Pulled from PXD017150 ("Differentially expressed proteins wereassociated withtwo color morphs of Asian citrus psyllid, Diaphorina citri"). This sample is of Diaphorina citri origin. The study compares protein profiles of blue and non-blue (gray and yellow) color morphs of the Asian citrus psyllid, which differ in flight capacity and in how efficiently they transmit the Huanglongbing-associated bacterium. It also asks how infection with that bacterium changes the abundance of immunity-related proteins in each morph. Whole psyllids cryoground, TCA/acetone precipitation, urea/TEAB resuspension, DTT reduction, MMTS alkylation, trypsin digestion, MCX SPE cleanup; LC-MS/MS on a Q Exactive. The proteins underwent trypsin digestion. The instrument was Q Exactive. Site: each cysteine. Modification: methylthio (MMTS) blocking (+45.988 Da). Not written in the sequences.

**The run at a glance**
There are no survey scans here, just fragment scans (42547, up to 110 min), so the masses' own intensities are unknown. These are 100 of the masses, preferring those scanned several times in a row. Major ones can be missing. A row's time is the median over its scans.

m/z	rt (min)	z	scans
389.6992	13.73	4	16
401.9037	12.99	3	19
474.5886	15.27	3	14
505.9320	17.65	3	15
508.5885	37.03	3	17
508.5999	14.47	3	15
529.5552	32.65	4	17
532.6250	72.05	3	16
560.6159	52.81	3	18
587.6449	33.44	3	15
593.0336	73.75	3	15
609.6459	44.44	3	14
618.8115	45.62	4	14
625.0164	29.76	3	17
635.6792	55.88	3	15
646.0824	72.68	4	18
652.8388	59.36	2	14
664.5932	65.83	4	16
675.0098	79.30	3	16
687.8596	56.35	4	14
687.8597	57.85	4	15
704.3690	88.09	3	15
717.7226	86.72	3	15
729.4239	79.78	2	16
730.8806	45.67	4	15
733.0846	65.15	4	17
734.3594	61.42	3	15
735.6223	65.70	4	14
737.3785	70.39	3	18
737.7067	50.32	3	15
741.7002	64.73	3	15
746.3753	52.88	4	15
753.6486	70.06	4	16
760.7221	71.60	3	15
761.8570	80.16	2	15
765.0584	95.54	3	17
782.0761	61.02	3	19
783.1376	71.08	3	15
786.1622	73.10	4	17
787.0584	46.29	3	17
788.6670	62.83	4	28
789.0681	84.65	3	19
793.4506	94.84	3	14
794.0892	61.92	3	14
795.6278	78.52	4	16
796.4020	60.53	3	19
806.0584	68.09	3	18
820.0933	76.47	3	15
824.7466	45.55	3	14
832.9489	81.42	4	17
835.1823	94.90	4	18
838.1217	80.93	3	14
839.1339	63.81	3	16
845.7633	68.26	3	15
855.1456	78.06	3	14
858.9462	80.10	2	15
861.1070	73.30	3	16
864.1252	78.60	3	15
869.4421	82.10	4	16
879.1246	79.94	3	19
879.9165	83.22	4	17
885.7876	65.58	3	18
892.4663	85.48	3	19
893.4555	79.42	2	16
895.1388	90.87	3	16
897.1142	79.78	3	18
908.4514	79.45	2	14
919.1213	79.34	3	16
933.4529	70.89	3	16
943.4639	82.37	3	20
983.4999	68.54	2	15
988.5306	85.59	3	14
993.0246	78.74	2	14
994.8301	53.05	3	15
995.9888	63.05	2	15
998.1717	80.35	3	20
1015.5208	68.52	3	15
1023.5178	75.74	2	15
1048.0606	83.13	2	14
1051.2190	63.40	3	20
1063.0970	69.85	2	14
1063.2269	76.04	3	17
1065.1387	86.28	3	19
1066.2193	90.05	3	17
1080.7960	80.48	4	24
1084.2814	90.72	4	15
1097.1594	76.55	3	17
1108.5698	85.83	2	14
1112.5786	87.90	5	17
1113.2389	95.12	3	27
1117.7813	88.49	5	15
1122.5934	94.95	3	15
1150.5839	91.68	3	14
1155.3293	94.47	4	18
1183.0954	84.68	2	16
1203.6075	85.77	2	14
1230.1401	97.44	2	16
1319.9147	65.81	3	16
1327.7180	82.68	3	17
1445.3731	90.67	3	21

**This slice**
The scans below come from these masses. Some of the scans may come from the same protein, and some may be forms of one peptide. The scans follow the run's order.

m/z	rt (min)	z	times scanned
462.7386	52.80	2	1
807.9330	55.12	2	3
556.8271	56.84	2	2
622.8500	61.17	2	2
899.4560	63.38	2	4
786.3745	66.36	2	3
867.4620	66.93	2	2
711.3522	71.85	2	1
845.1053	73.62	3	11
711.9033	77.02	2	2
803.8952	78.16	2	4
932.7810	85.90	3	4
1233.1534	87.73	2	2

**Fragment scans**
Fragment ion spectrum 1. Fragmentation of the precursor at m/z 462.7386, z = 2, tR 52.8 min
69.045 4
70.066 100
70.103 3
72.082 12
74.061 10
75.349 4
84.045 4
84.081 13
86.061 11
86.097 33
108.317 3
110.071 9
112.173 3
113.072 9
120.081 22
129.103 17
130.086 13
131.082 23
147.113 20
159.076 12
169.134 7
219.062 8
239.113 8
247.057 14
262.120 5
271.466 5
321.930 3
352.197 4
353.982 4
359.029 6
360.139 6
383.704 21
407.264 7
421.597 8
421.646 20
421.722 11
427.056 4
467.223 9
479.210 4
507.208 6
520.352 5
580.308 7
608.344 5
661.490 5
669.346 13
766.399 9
Matched peaks: 147.113 (y1), 407.264 (y3), 520.352 (y4), 669.346 (y5), 766.399 (y6), 383.704 (y6++), 159.076 (b2), 129.103 (y1-H2O), 130.086 (y1-NH3), 131.082 (a2), 219.062 (internal PC-CO), 247.057 (internal PC), 360.139 (internal PCI), 507.208 (internal PCIF), 70.066 (imm P), 74.061 (imm T), 84.081 (imm K-NH3), 86.097 (imm L/I), 120.081 (imm F)
Best match: GTPCIFLK (confident)
Protein: Sodium/potassium-transporting ATPase subunit beta-2-like (LOC103515124, A0A3Q0J4W7)
Looks chimeric with: THLDLPVFNTVK (3+), giving 239.113 (b2), 352.197 (b3), 467.223 (b4), 580.308 (b5), 608.344 (y5)

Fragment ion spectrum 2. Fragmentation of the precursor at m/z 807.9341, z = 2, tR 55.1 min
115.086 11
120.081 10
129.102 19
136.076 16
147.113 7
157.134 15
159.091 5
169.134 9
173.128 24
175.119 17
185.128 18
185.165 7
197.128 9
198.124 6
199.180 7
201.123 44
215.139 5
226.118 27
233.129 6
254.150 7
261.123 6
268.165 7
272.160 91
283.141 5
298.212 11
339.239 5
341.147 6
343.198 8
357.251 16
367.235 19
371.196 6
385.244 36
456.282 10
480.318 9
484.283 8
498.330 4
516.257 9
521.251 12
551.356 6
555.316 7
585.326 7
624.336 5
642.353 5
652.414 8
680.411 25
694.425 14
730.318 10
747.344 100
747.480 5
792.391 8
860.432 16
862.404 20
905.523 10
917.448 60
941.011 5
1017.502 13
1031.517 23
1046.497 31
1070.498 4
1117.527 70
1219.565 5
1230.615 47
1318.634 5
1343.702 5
Matched peaks: 175.119 (y1), 521.251 (y4), 747.344 (y6), 860.432 (y7), 917.448 (y8), 1046.497 (y9), 1117.527 (y10), 1230.615 (y11), 1343.702 (y12), 201.123 (b2), 272.160 (b3), 385.244 (b4), 498.330 (b5), 730.318 (y6-NH3), 254.150 (b3-H2O), 367.235 (b4-H2O), 480.318 (b5-H2O), 551.356 (b6-H2O), 173.128 (a2), 357.251 (a4), 157.134 (internal IA-CO), 185.128 (internal IA), 268.165 (internal GIP), 298.212 (internal IAI), 341.147 (internal PEN)
Best match: SIAIIAEGIPENMTR (confident)
Protein: ATP citrate synthase (LOC103505301, A0A3Q0IJT0)

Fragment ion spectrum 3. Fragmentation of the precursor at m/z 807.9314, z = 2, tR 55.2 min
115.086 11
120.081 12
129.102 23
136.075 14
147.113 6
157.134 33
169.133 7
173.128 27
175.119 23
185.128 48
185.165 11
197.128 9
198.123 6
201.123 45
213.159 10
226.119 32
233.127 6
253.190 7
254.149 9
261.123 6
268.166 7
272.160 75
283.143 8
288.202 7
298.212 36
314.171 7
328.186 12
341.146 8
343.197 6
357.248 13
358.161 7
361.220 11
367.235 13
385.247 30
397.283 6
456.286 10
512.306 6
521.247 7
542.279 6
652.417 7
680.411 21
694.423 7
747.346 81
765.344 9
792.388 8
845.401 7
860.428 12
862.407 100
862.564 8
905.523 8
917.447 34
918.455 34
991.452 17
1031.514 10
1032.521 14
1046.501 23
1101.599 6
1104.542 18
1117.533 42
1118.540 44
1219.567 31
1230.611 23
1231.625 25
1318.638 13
The same precursor as scan 2 and at about the same time. Recurring here: that scan's y1, y4, y6, y7, y8, y9, y10 and y11.
Matched peaks: 175.119 (y1), 521.247 (y4), 747.346 (y6), 860.428 (y7), 917.447 (y8), 1046.501 (y9), 1117.533 (y10), 1230.611 (y11), 201.123 (b2), 272.160 (b3), 385.247 (b4), 254.149 (b3-H2O), 367.235 (b4-H2O), 173.128 (a2), 357.248 (a4), 268.166 (internal GIP), 314.171 (internal IAE), 341.146 (internal PEN), 918.455 (y8 iso1), 1118.540 (y10 iso1)
Best match: SIAIIAEGIPENMTR (confident)
Protein: ATP citrate synthase (LOC103505301, A0A3Q0IJT0)
Looks chimeric with: AILVDLEPGTMDSVR (2+), giving 185.128 (b2), 298.212 (b3), 361.220 (y3), 397.283 (b4), 512.306 (b5), 862.407 (y8), 991.452 (y9), 1219.567 (y11), 1318.638 (y12)

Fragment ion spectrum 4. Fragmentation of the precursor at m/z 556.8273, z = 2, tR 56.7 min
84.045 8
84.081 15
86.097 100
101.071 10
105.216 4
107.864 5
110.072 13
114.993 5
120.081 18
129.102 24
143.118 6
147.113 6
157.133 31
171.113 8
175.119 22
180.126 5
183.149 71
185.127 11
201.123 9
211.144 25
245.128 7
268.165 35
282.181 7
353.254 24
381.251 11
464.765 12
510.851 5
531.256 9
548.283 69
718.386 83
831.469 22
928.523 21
Matched peaks: 175.119 (y1), 548.283 (y4), 718.386 (y6), 831.469 (y7), 928.523 (y8), 464.765 (y8++), 185.127 (b2), 282.181 (b3), 531.256 (y4-NH3), 157.133 (a2), 143.118 (internal IG-CO), 171.113 (internal IG), 183.149 (internal LP-CO), 211.144 (internal LP), 245.128 (internal PF), 268.165 (internal PIG), 381.251 (internal LPIG), 84.045 (imm E-H2O), 86.097 (imm L/I), 120.081 (imm F)
Best match: ALPIGIPFER (confident)
Protein: Alpha,alpha-trehalose-phosphate synthase [UDP-forming] A-like (LOC108251997, A0A1S4E7L2)

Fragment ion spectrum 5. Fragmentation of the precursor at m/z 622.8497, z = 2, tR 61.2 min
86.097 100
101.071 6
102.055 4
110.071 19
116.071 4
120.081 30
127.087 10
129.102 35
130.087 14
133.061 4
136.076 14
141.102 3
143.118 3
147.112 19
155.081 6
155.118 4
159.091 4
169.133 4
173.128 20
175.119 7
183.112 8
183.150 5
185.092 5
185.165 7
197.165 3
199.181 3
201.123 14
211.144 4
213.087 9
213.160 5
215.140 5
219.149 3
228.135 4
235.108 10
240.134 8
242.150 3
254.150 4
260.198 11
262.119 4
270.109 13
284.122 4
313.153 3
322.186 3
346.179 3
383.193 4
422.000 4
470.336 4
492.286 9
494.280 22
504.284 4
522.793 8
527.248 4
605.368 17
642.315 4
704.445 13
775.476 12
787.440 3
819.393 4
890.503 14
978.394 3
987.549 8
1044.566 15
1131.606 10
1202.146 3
Matched peaks: 147.112 (y1), 260.198 (y2), 492.286 (y4), 605.368 (y5), 704.445 (y6), 775.476 (y7), 890.503 (y8), 987.549 (y9), 494.280 (y9++), 1044.566 (y10), 522.793 (y10++), 1131.606 (y11), 201.123 (b2), 129.102 (y1-H2O), 130.087 (y1-NH3), 183.112 (b2-H2O), 240.134 (b3-H2O), 173.128 (a2), 127.087 (internal GP-CO), 155.081 (internal GP), 185.092 (internal PD-CO), 185.165 (internal VL-CO), 213.087 (internal PD), 213.160 (internal VL), 215.140 (internal LT), 270.109 (internal GPD), 284.122 (internal PDA), 346.179 (internal LTM), 383.193 (internal PDAV), 86.097 (imm L/I)
Best match: LSGPDAVLTMLK (confident)
Protein: Alpha,alpha-trehalose-phosphate synthase [UDP-forming] A-like (LOC108251997, A0A1S4E7L2)

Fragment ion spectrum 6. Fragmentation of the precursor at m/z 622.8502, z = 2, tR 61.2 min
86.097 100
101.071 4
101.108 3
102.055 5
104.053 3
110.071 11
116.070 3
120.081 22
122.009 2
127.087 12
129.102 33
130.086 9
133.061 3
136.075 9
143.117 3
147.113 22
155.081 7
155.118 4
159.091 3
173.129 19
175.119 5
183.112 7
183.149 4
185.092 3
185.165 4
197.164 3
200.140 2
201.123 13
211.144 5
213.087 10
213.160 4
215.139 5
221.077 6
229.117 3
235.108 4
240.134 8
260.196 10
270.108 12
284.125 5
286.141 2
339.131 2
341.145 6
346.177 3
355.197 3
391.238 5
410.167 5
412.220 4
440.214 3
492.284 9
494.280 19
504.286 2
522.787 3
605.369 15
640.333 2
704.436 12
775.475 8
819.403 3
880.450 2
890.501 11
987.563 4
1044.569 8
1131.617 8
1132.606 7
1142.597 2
Same precursor as scan 5 and at about the same time. Recurring here: that scan's y6, y7, y8, y9, y9++, y10, y10++ and y11.
Matched peaks: 147.113 (y1), 260.196 (y2), 391.238 (y3), 492.284 (y4), 605.369 (y5), 704.436 (y6), 775.475 (y7), 890.501 (y8), 987.563 (y9), 494.280 (y9++), 1044.569 (y10), 522.787 (y10++), 1131.617 (y11), 201.123 (b2), 355.197 (b4), 640.333 (b7), 129.102 (y1-H2O), 130.086 (y1-NH3), 183.112 (b2-H2O), 240.134 (b3-H2O), 173.129 (a2), 127.087 (internal GP-CO), 155.081 (internal GP), 185.092 (internal PD-CO), 185.165 (internal VL-CO), 213.087 (internal PD), 213.160 (internal VL), 215.139 (internal LT), 270.108 (internal GPD), 284.125 (internal PDA), 286.141 (internal DAV), 341.145 (internal GPDA), 346.177 (internal LTM), 86.097 (imm L/I), 101.108 (imm K), 104.053 (imm M)
Best match: LSGPDAVLTMLK (confident)
Protein: Alpha,alpha-trehalose-phosphate synthase [UDP-forming] A-like (LOC108251997, A0A1S4E7L2)

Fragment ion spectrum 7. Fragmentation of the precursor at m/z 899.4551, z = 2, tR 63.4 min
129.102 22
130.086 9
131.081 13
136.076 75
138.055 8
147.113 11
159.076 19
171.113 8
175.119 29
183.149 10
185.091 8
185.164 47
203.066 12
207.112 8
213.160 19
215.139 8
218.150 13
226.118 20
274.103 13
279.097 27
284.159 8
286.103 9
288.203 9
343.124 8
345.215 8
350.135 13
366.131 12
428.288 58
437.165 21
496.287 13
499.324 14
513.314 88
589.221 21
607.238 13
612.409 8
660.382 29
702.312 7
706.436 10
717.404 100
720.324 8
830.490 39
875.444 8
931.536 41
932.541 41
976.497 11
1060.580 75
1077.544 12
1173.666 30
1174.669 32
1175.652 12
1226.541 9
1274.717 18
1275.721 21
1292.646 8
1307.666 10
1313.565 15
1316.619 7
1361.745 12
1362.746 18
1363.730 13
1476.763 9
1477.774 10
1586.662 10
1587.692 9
Matched peaks: 175.119 (y1), 288.203 (y2), 513.314 (y4), 660.382 (y5), 717.404 (y6), 830.490 (y7), 931.536 (y8), 1060.580 (y9), 1173.666 (y10), 1274.717 (y11), 1361.745 (y12), 1476.763 (y13), 159.076 (b2), 437.165 (b4), 496.287 (y4-NH3), 607.238 (b6-H2O), 720.324 (b7-H2O), 131.081 (a2), 171.113 (internal LG), 203.066 (internal DS), 215.139 (internal TI), 226.118 (internal PQ), 279.097 (internal YD), 350.135 (internal AYD), 366.131 (internal YDS), 136.076 (imm Y), 932.541 (y8 iso1), 1174.669 (y10 iso1), 1275.721 (y11 iso1), 1362.746 (y12 iso1), 1477.774 (y13 iso1)
Best match: SAYDSTIETLGFPQIR (confident)
Protein: ATP citrate synthase (LOC103505301, A0A3Q0IJT0)

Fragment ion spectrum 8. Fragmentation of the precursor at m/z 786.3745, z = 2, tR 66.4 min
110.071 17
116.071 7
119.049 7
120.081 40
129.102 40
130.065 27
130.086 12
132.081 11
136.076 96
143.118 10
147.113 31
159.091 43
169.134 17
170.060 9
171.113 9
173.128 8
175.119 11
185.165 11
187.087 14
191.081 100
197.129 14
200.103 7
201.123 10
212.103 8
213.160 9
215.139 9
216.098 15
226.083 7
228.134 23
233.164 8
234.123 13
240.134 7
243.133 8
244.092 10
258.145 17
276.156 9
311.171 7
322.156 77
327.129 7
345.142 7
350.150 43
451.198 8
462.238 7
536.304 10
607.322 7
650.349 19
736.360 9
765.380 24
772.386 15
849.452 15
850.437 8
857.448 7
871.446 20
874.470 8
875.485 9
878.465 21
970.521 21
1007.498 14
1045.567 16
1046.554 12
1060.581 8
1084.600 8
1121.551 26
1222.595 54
Matched peaks: 147.113 (y1), 276.156 (y2), 536.304 (y4), 650.349 (y5), 765.380 (y6), 878.465 (y7), 1007.498 (y8), 1121.551 (y9), 1222.595 (y10), 350.150 (b2), 451.198 (b3), 129.102 (y1-H2O), 130.086 (y1-NH3), 258.145 (y2-H2O), 322.156 (a2), 215.139 (internal EL-CO), 216.098 (internal TN), 226.083 (internal NE-H2O), 243.133 (internal EL), 244.092 (internal NE), 327.129 (internal TNE-H2O), 345.142 (internal TNE), 120.081 (imm F), 136.076 (imm Y), 159.091 (imm W)
Best match: YWTNELDNFLEK (confident)
Protein: Sodium/potassium-transporting ATPase subunit beta-2-like (LOC103515124, A0A3Q0J4W7)

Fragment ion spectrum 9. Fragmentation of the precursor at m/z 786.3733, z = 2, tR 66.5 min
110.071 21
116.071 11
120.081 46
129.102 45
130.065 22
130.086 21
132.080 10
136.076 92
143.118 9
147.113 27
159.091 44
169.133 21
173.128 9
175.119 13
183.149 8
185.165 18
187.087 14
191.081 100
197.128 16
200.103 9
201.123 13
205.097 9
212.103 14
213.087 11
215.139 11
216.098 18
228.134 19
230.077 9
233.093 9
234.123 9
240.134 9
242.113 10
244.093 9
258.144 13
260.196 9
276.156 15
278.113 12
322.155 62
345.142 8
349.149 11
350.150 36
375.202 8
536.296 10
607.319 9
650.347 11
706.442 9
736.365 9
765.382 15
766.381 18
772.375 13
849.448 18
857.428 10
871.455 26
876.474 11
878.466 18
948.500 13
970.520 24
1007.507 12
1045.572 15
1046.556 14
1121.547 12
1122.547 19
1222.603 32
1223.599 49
Same precursor as scan 8 and at about the same time. Recurring here: scan 8's y1, y2, y5, y6, y7, y8, y9 and y10.
Matched peaks: 147.113 (y1), 276.156 (y2), 650.347 (y5), 765.382 (y6), 878.466 (y7), 1007.507 (y8), 1121.547 (y9), 1222.603 (y10), 350.150 (b2), 129.102 (y1-H2O), 130.086 (y1-NH3), 258.144 (y2-H2O), 322.155 (a2), 345.142 (internal TNE), 375.202 (internal NFL), 120.081 (imm F), 136.076 (imm Y), 159.091 (imm W), 1223.599 (y10 iso1)
Best match: YWTNELDNFLEK (confident)
Protein: Sodium/potassium-transporting ATPase subunit beta-2-like (LOC103515124, A0A3Q0J4W7)

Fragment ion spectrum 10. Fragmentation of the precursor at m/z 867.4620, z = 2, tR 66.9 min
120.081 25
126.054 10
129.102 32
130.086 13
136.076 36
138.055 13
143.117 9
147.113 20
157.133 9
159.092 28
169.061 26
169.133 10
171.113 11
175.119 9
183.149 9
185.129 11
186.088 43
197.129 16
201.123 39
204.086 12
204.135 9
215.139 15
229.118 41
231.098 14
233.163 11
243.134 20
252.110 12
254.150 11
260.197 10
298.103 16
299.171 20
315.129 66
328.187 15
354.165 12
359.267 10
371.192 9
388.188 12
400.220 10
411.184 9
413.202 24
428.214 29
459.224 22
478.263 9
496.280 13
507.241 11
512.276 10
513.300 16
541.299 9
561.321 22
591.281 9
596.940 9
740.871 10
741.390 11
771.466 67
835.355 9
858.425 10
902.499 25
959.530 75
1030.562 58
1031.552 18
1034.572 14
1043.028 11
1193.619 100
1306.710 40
Matched peaks: 147.113 (y1), 260.197 (y2), 359.267 (y3), 561.321 (y5), 771.466 (y7), 902.499 (y8), 959.530 (y9), 1030.562 (y10), 1193.619 (y11), 1306.710 (y12), 186.088 (b2), 315.129 (b3), 428.214 (b4), 541.299 (b5), 129.102 (y1-H2O), 130.086 (y1-NH3), 169.061 (b2-NH3), 298.103 (b3-NH3), 411.184 (b4-NH3), 400.220 (a4), 513.300 (a5), 201.123 (internal IS), 215.139 (internal EL-CO), 243.134 (internal EL), 328.187 (internal DVL), 371.192 (internal QEL), 413.202 (internal PISD), 136.076 (imm Y)
Best match: GQELLYAGMPISDVLK (confident)
Protein: ATP citrate synthase (LOC103505301, A0A3Q0IJT0)

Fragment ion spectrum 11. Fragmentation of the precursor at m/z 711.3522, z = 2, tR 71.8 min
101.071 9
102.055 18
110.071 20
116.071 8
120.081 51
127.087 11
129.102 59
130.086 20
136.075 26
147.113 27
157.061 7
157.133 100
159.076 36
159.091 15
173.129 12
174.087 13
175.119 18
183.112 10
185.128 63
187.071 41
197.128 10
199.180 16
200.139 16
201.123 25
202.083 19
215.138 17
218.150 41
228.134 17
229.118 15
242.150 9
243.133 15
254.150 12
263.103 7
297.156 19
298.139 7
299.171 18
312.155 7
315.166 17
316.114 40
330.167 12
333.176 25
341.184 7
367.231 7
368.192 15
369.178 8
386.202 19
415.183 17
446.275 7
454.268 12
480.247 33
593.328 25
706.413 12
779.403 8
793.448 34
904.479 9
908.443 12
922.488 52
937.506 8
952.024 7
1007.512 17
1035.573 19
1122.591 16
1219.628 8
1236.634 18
Matched peaks: 147.113 (y1), 446.275 (y3), 779.403 (y6), 908.443 (y7), 1007.512 (y8), 187.071 (b2), 316.114 (b3), 415.183 (b4), 129.102 (y1-H2O), 130.086 (y1-NH3), 159.076 (a2), 102.055 (imm E), 120.081 (imm F), 159.091 (imm W)
Best match: DAEVVEAFDWIK (confident)
Protein: Uncharacterized protein LOC103508637 (LOC103508637, A0A1S3D1K0)
Looks chimeric with: ALNSLESLLFDAK (2+), giving 185.128 (b2), 218.150 (y2), 299.171 (b3), 333.176 (y3), 386.202 (b4), 480.247 (y4), 593.328 (y5), 706.413 (y6), 793.448 (y7), 922.488 (y8), 1035.573 (y9)

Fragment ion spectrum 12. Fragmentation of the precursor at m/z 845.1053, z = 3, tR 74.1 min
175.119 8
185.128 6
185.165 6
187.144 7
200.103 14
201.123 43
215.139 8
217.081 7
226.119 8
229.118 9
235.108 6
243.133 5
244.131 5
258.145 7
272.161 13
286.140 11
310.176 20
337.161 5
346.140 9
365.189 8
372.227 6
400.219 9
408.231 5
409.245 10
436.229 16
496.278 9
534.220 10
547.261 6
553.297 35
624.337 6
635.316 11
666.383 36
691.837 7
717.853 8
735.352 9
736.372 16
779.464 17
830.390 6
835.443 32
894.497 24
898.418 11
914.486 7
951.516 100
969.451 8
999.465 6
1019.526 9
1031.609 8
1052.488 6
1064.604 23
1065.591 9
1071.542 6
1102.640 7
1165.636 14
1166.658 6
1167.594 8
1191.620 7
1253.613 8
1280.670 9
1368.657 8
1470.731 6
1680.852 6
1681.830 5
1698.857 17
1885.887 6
Matched peaks: 310.176 (y2), 409.245 (y3), 496.278 (y4), 553.297 (y5), 666.383 (y6), 779.464 (y7), 894.497 (y8), 951.516 (y9), 1064.604 (y10), 1165.636 (y11), 1280.670 (y12), 1698.857 (y16), 201.123 (b2), 272.161 (b3), 400.219 (b4), 736.372 (b8), 835.443 (b9), 1019.526 (b11), 1253.613 (b13), 1368.657 (b14), 735.352 (b15++), 1680.852 (y16-H2O), 1681.830 (y16-NH3), 914.486 (b10-H2O), 372.227 (a4), 185.128 (internal LA), 187.144 (internal TL-CO), 200.103 (internal AQ), 215.139 (internal TL), 217.081 (internal DT), 226.119 (internal GSV-H2O), 229.118 (internal DI), 235.108 (internal SF), 244.131 (internal GSV), 258.145 (internal IGS), 286.140 (internal LGD), 337.161 (internal AGAH), 534.220 (internal PSSFD)
Best match: SLAQAGAHVPSSFDTLGDIIGSVYK (confident)
Protein: ATP citrate synthase (LOC103505301, A0A3Q0IJT0)

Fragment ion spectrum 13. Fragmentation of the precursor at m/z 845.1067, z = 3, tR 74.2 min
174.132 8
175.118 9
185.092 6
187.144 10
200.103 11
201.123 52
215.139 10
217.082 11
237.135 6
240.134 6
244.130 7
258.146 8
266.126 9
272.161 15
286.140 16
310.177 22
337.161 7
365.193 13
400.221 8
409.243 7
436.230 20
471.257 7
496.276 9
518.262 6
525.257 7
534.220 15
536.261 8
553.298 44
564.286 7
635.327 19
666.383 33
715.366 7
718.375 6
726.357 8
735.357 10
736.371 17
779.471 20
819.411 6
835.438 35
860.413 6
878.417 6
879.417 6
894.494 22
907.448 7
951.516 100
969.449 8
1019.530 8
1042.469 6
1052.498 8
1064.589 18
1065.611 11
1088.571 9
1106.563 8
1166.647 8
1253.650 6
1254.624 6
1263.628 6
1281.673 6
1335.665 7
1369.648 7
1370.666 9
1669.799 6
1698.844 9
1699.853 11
The same precursor as scan 12 and at about the same time. The peaks in common include scan 12's y4, y5, y6, y7, y8, y9, y10 and y16.
Matched peaks: 310.177 (y2), 409.243 (y3), 496.276 (y4), 553.298 (y5), 666.383 (y6), 779.471 (y7), 894.494 (y8), 951.516 (y9), 1064.589 (y10), 1698.844 (y16), 201.123 (b2), 272.161 (b3), 400.221 (b4), 471.257 (b5), 736.371 (b8), 835.438 (b9), 1019.530 (b11), 1106.563 (b12), 735.357 (b15++), 726.357 (b15-H2O++), 185.092 (internal PS), 187.144 (internal TL-CO), 200.103 (internal AQ), 215.139 (internal TL), 217.082 (internal DT), 237.135 (internal HV), 240.134 (internal IGS-H2O), 244.130 (internal GSV), 258.146 (internal IGS), 266.126 (internal GAH), 286.140 (internal LGD), 337.161 (internal AGAH), 365.193 (internal GAHV), 534.220 (internal PSSFD), 1699.853 (y16 iso1)
Best match: SLAQAGAHVPSSFDTLGDIIGSVYK (confident)
Protein: ATP citrate synthase (LOC103505301, A0A3Q0IJT0)

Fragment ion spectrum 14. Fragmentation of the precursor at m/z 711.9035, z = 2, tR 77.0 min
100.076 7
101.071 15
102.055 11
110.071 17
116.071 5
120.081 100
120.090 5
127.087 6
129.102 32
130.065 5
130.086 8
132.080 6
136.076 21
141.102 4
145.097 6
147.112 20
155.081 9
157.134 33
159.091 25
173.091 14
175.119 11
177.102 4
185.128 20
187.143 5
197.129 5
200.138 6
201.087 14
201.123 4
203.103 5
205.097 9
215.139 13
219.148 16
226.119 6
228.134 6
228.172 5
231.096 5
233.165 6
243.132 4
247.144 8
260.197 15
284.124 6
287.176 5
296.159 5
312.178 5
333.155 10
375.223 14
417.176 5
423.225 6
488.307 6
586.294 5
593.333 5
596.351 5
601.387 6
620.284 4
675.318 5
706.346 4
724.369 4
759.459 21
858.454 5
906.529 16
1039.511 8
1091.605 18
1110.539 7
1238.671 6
Matched peaks: 147.112 (y1), 260.197 (y2), 375.223 (y3), 488.307 (y4), 601.387 (y5), 759.459 (y7), 906.529 (y8), 1091.605 (y10), 1238.671 (y11), 185.128 (b2), 129.102 (y1-H2O), 130.086 (y1-NH3), 157.134 (a2), 177.102 (internal FG-CO), 187.143 (internal TI-CO), 197.129 (internal TI-H2O), 205.097 (internal FG), 215.139 (internal TI), 333.155 (internal FGQ), 101.071 (imm Q), 120.081 (imm F)
Best match: ALFGQFGTILDLK (confident)
Protein: Ras GTPase-activating protein-binding protein 1 isoform X1 (LOC103511029, A0A1S4EDL1)

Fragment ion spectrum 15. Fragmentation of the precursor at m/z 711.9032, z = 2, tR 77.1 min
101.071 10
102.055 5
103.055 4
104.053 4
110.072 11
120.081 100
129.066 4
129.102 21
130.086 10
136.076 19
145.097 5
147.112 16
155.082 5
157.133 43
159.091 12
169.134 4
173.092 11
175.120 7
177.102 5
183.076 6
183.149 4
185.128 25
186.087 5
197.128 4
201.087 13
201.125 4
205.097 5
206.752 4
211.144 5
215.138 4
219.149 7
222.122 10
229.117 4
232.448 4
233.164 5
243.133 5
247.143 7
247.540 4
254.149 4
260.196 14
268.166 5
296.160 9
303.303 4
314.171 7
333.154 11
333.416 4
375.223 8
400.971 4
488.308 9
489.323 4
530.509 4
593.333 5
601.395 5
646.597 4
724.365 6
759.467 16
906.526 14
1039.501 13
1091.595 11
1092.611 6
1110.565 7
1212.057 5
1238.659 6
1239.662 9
Same precursor as scan 14 and at about the same time. Recurring here: scan 14's y2, y3, y4, y5, y7, y8, y10 and y11.
Matched peaks: 147.112 (y1), 260.196 (y2), 375.223 (y3), 488.308 (y4), 601.395 (y5), 759.467 (y7), 906.526 (y8), 1091.595 (y10), 1238.659 (y11), 185.128 (b2), 129.102 (y1-H2O), 130.086 (y1-NH3), 157.133 (a2), 177.102 (internal FG-CO), 186.087 (internal GQ), 197.128 (internal TI-H2O), 205.097 (internal FG), 215.138 (internal TI), 229.117 (internal LD), 333.154 (internal FGQ), 101.071 (imm Q), 120.081 (imm F)
Best match: ALFGQFGTILDLK (confident)
Protein: Ras GTPase-activating protein-binding protein 1 isoform X1 (LOC103511029, A0A1S4EDL1)

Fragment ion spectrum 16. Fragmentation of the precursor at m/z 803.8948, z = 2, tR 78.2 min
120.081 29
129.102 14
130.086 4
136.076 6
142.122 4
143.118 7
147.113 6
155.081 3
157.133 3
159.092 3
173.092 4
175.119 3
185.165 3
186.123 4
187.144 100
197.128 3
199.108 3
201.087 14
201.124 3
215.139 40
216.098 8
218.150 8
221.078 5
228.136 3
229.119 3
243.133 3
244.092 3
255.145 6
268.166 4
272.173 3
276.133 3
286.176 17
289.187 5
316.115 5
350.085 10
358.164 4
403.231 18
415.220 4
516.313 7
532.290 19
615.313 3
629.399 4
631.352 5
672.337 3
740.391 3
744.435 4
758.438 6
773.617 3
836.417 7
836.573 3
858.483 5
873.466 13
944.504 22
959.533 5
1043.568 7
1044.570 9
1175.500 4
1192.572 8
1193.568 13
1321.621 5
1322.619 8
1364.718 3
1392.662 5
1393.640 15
Matched peaks: 147.113 (y1), 218.150 (y2), 289.187 (y3), 403.231 (y4), 516.313 (y5), 629.399 (y6), 758.438 (y7), 873.466 (y8), 944.504 (y9), 1043.568 (y10), 1192.572 (y11), 1321.621 (y12), 1392.662 (y13), 215.139 (b2), 286.176 (b3), 415.220 (b4), 129.102 (y1-H2O), 130.086 (y1-NH3), 201.124 (y2-NH3), 197.128 (b2-H2O), 268.166 (b3-H2O), 187.144 (a2), 173.092 (internal AE-CO), 201.087 (internal AE), 228.136 (internal IN), 243.133 (internal EL), 316.115 (internal ADE), 350.085 (internal AEC), 358.164 (internal DEL)
Best match: TIAECVADELINAAK (confident)
Protein: 40S ribosomal protein S5 isoform X1 (LOC103513822, A0A3Q0J2L3)
Looks chimeric with: FDGALNVDLTEFQTNLVPYPR (3+), giving 175.119 (y1), 272.173 (y2), 532.290 (y4), 631.352 (y5), 744.435 (y6), 858.483 (y7), 959.533 (y8), 1322.619 (b12)

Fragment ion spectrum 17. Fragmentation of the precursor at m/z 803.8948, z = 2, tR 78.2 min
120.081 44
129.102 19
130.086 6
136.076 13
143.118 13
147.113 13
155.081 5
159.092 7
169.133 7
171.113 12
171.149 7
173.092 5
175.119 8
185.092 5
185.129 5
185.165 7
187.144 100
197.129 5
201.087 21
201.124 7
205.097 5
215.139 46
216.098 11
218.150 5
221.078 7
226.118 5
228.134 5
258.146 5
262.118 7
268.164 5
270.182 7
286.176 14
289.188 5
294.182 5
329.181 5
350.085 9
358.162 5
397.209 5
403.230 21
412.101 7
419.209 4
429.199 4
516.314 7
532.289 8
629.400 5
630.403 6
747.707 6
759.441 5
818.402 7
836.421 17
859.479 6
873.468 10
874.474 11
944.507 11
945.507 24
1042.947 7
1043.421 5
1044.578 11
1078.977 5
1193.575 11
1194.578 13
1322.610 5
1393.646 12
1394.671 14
The same precursor as scan 16 and at about the same time. Shared peaks include scan 16's y1, y2, y3, y4, y5, y6, y8 and y9.
Matched peaks: 147.113 (y1), 218.150 (y2), 289.188 (y3), 403.230 (y4), 516.314 (y5), 629.400 (y6), 873.468 (y8), 944.507 (y9), 215.139 (b2), 286.176 (b3), 129.102 (y1-H2O), 130.086 (y1-NH3), 201.124 (y2-NH3), 197.129 (b2-H2O), 268.164 (b3-H2O), 397.209 (b4-H2O), 187.144 (a2), 350.085 (internal AEC), 358.162 (internal DEL), 429.199 (internal ADEL)
Best match: TIAECVADELINAAK (confident)
Protein: 40S ribosomal protein S5 isoform X1 (LOC103513822, A0A3Q0J2L3)

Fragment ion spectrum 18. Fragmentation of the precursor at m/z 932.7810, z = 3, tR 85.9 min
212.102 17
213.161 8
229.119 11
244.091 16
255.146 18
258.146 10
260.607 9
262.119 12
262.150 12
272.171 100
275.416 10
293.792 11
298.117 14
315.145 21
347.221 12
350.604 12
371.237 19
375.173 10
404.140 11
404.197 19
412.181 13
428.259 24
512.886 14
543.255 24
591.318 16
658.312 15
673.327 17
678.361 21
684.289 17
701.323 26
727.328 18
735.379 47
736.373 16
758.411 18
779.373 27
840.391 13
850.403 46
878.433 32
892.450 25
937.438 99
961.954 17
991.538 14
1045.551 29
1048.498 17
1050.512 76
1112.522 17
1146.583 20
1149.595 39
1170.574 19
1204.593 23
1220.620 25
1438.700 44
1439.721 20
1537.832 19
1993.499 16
Matched peaks: nothing assigned
Best match: not identified

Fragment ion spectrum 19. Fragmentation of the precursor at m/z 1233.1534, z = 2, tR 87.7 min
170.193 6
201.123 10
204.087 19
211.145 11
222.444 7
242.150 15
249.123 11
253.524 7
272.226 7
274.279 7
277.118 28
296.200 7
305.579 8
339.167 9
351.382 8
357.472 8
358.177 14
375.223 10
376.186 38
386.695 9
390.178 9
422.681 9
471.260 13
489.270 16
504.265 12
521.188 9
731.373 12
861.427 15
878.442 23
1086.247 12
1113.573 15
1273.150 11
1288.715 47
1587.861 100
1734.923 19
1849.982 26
Matched peaks: 375.223 (y3), 504.265 (y4), 1288.715 (y11), 1587.861 (y14), 1734.923 (y15), 277.118 (b2), 376.186 (b3), 489.270 (b4), 731.373 (b6), 878.442 (b7), 358.177 (b3-H2O), 471.260 (b4-H2O), 249.123 (a2), 211.145 (internal PL), 242.150 (internal LQ), 390.178 (internal QNF)
Best match: EFVLQNFPTTPLLNYALEVEK (probable)
Protein: ATP citrate synthase (LOC103505301, A0A3Q0IJT0)

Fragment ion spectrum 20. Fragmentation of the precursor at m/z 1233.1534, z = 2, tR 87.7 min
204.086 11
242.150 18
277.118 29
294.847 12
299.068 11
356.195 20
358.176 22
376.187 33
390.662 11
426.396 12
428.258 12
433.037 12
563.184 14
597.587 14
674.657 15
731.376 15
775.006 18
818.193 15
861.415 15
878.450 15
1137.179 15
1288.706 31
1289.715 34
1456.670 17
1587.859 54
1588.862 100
Same precursor as scan 19 and at about the same time. The peaks in common include scan 19's b2, b3, b6, b7, y11 and y14.
Matched peaks: 1288.706 (y11), 1587.859 (y14), 277.118 (b2), 376.187 (b3), 731.376 (b6), 878.450 (b7), 358.176 (b3-H2O), 861.415 (b7-NH3), 356.195 (internal LQN), 1289.715 (y11 iso1), 1588.862 (y14 iso1)
Best match: EFVLQNFPTTPLLNYALEVEK (probable)
Protein: ATP citrate synthase (LOC103505301, A0A3Q0IJT0)

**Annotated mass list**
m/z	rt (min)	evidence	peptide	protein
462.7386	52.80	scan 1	GTPCIFLK	Sodium/potassium-transporting ATPase subunit beta-2-like (A0A3Q0J4W7)
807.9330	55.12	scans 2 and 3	SIAIIAEGIPENMTR	ATP citrate synthase (A0A3Q0IJT0)
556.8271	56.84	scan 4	ALPIGIPFER	Alpha,alpha-trehalose-phosphate synthase [UDP-forming] A-like (A0A1S4E7L2)
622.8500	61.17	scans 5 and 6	LSGPDAVLTMLK	Alpha,alpha-trehalose-phosphate synthase [UDP-forming] A-like (A0A1S4E7L2)
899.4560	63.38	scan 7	SAYDSTIETLGFPQIR	ATP citrate synthase (A0A3Q0IJT0)
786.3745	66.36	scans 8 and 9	YWTNELDNFLEK	Sodium/potassium-transporting ATPase subunit beta-2-like (A0A3Q0J4W7)
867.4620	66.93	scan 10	GQELLYAGMPISDVLK	ATP citrate synthase (A0A3Q0IJT0)
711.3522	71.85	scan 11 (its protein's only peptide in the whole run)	DAEVVEAFDWIK	Uncharacterized protein LOC103508637 (A0A1S3D1K0) (rests on one peptide)
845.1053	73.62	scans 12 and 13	SLAQAGAHVPSSFDTLGDIIGSVYK	ATP citrate synthase (A0A3Q0IJT0)
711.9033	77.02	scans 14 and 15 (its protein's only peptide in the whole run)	ALFGQFGTILDLK	Ras GTPase-activating protein-binding protein 1 isoform X1 (A0A1S4EDL1) (rests on one peptide)
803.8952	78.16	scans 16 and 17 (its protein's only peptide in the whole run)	TIAECVADELINAAK	40S ribosomal protein S5 isoform X1 (A0A3Q0J2L3) (rests on one peptide)
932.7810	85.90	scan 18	not assigned	-
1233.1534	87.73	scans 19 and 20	EFVLQNFPTTPLLNYALEVEK	ATP citrate synthase (A0A3Q0IJT0)

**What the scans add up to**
- Scans 1, 8 and 9: 2 peptides of Sodium/potassium-transporting ATPase subunit beta-2-like (LOC103515124, A0A3Q0J4W7). These scans cover residues 41-52 and 102-109 of its 178 residues.
- Scans 2, 3, 7, 10, 12, 13, 19 and 20: 5 peptides of ATP citrate synthase (LOC103505301, A0A3Q0IJT0). These scans cover residues 470-500, 671-695, 742-757 and 885-905 of its 993 residues.
- Scans 4, 5 and 6: 2 peptides of Alpha,alpha-trehalose-phosphate synthase [UDP-forming] A-like (LOC108251997, A0A1S4E7L2). These scans cover residues 61-70 and 540-551 of its 591 residues.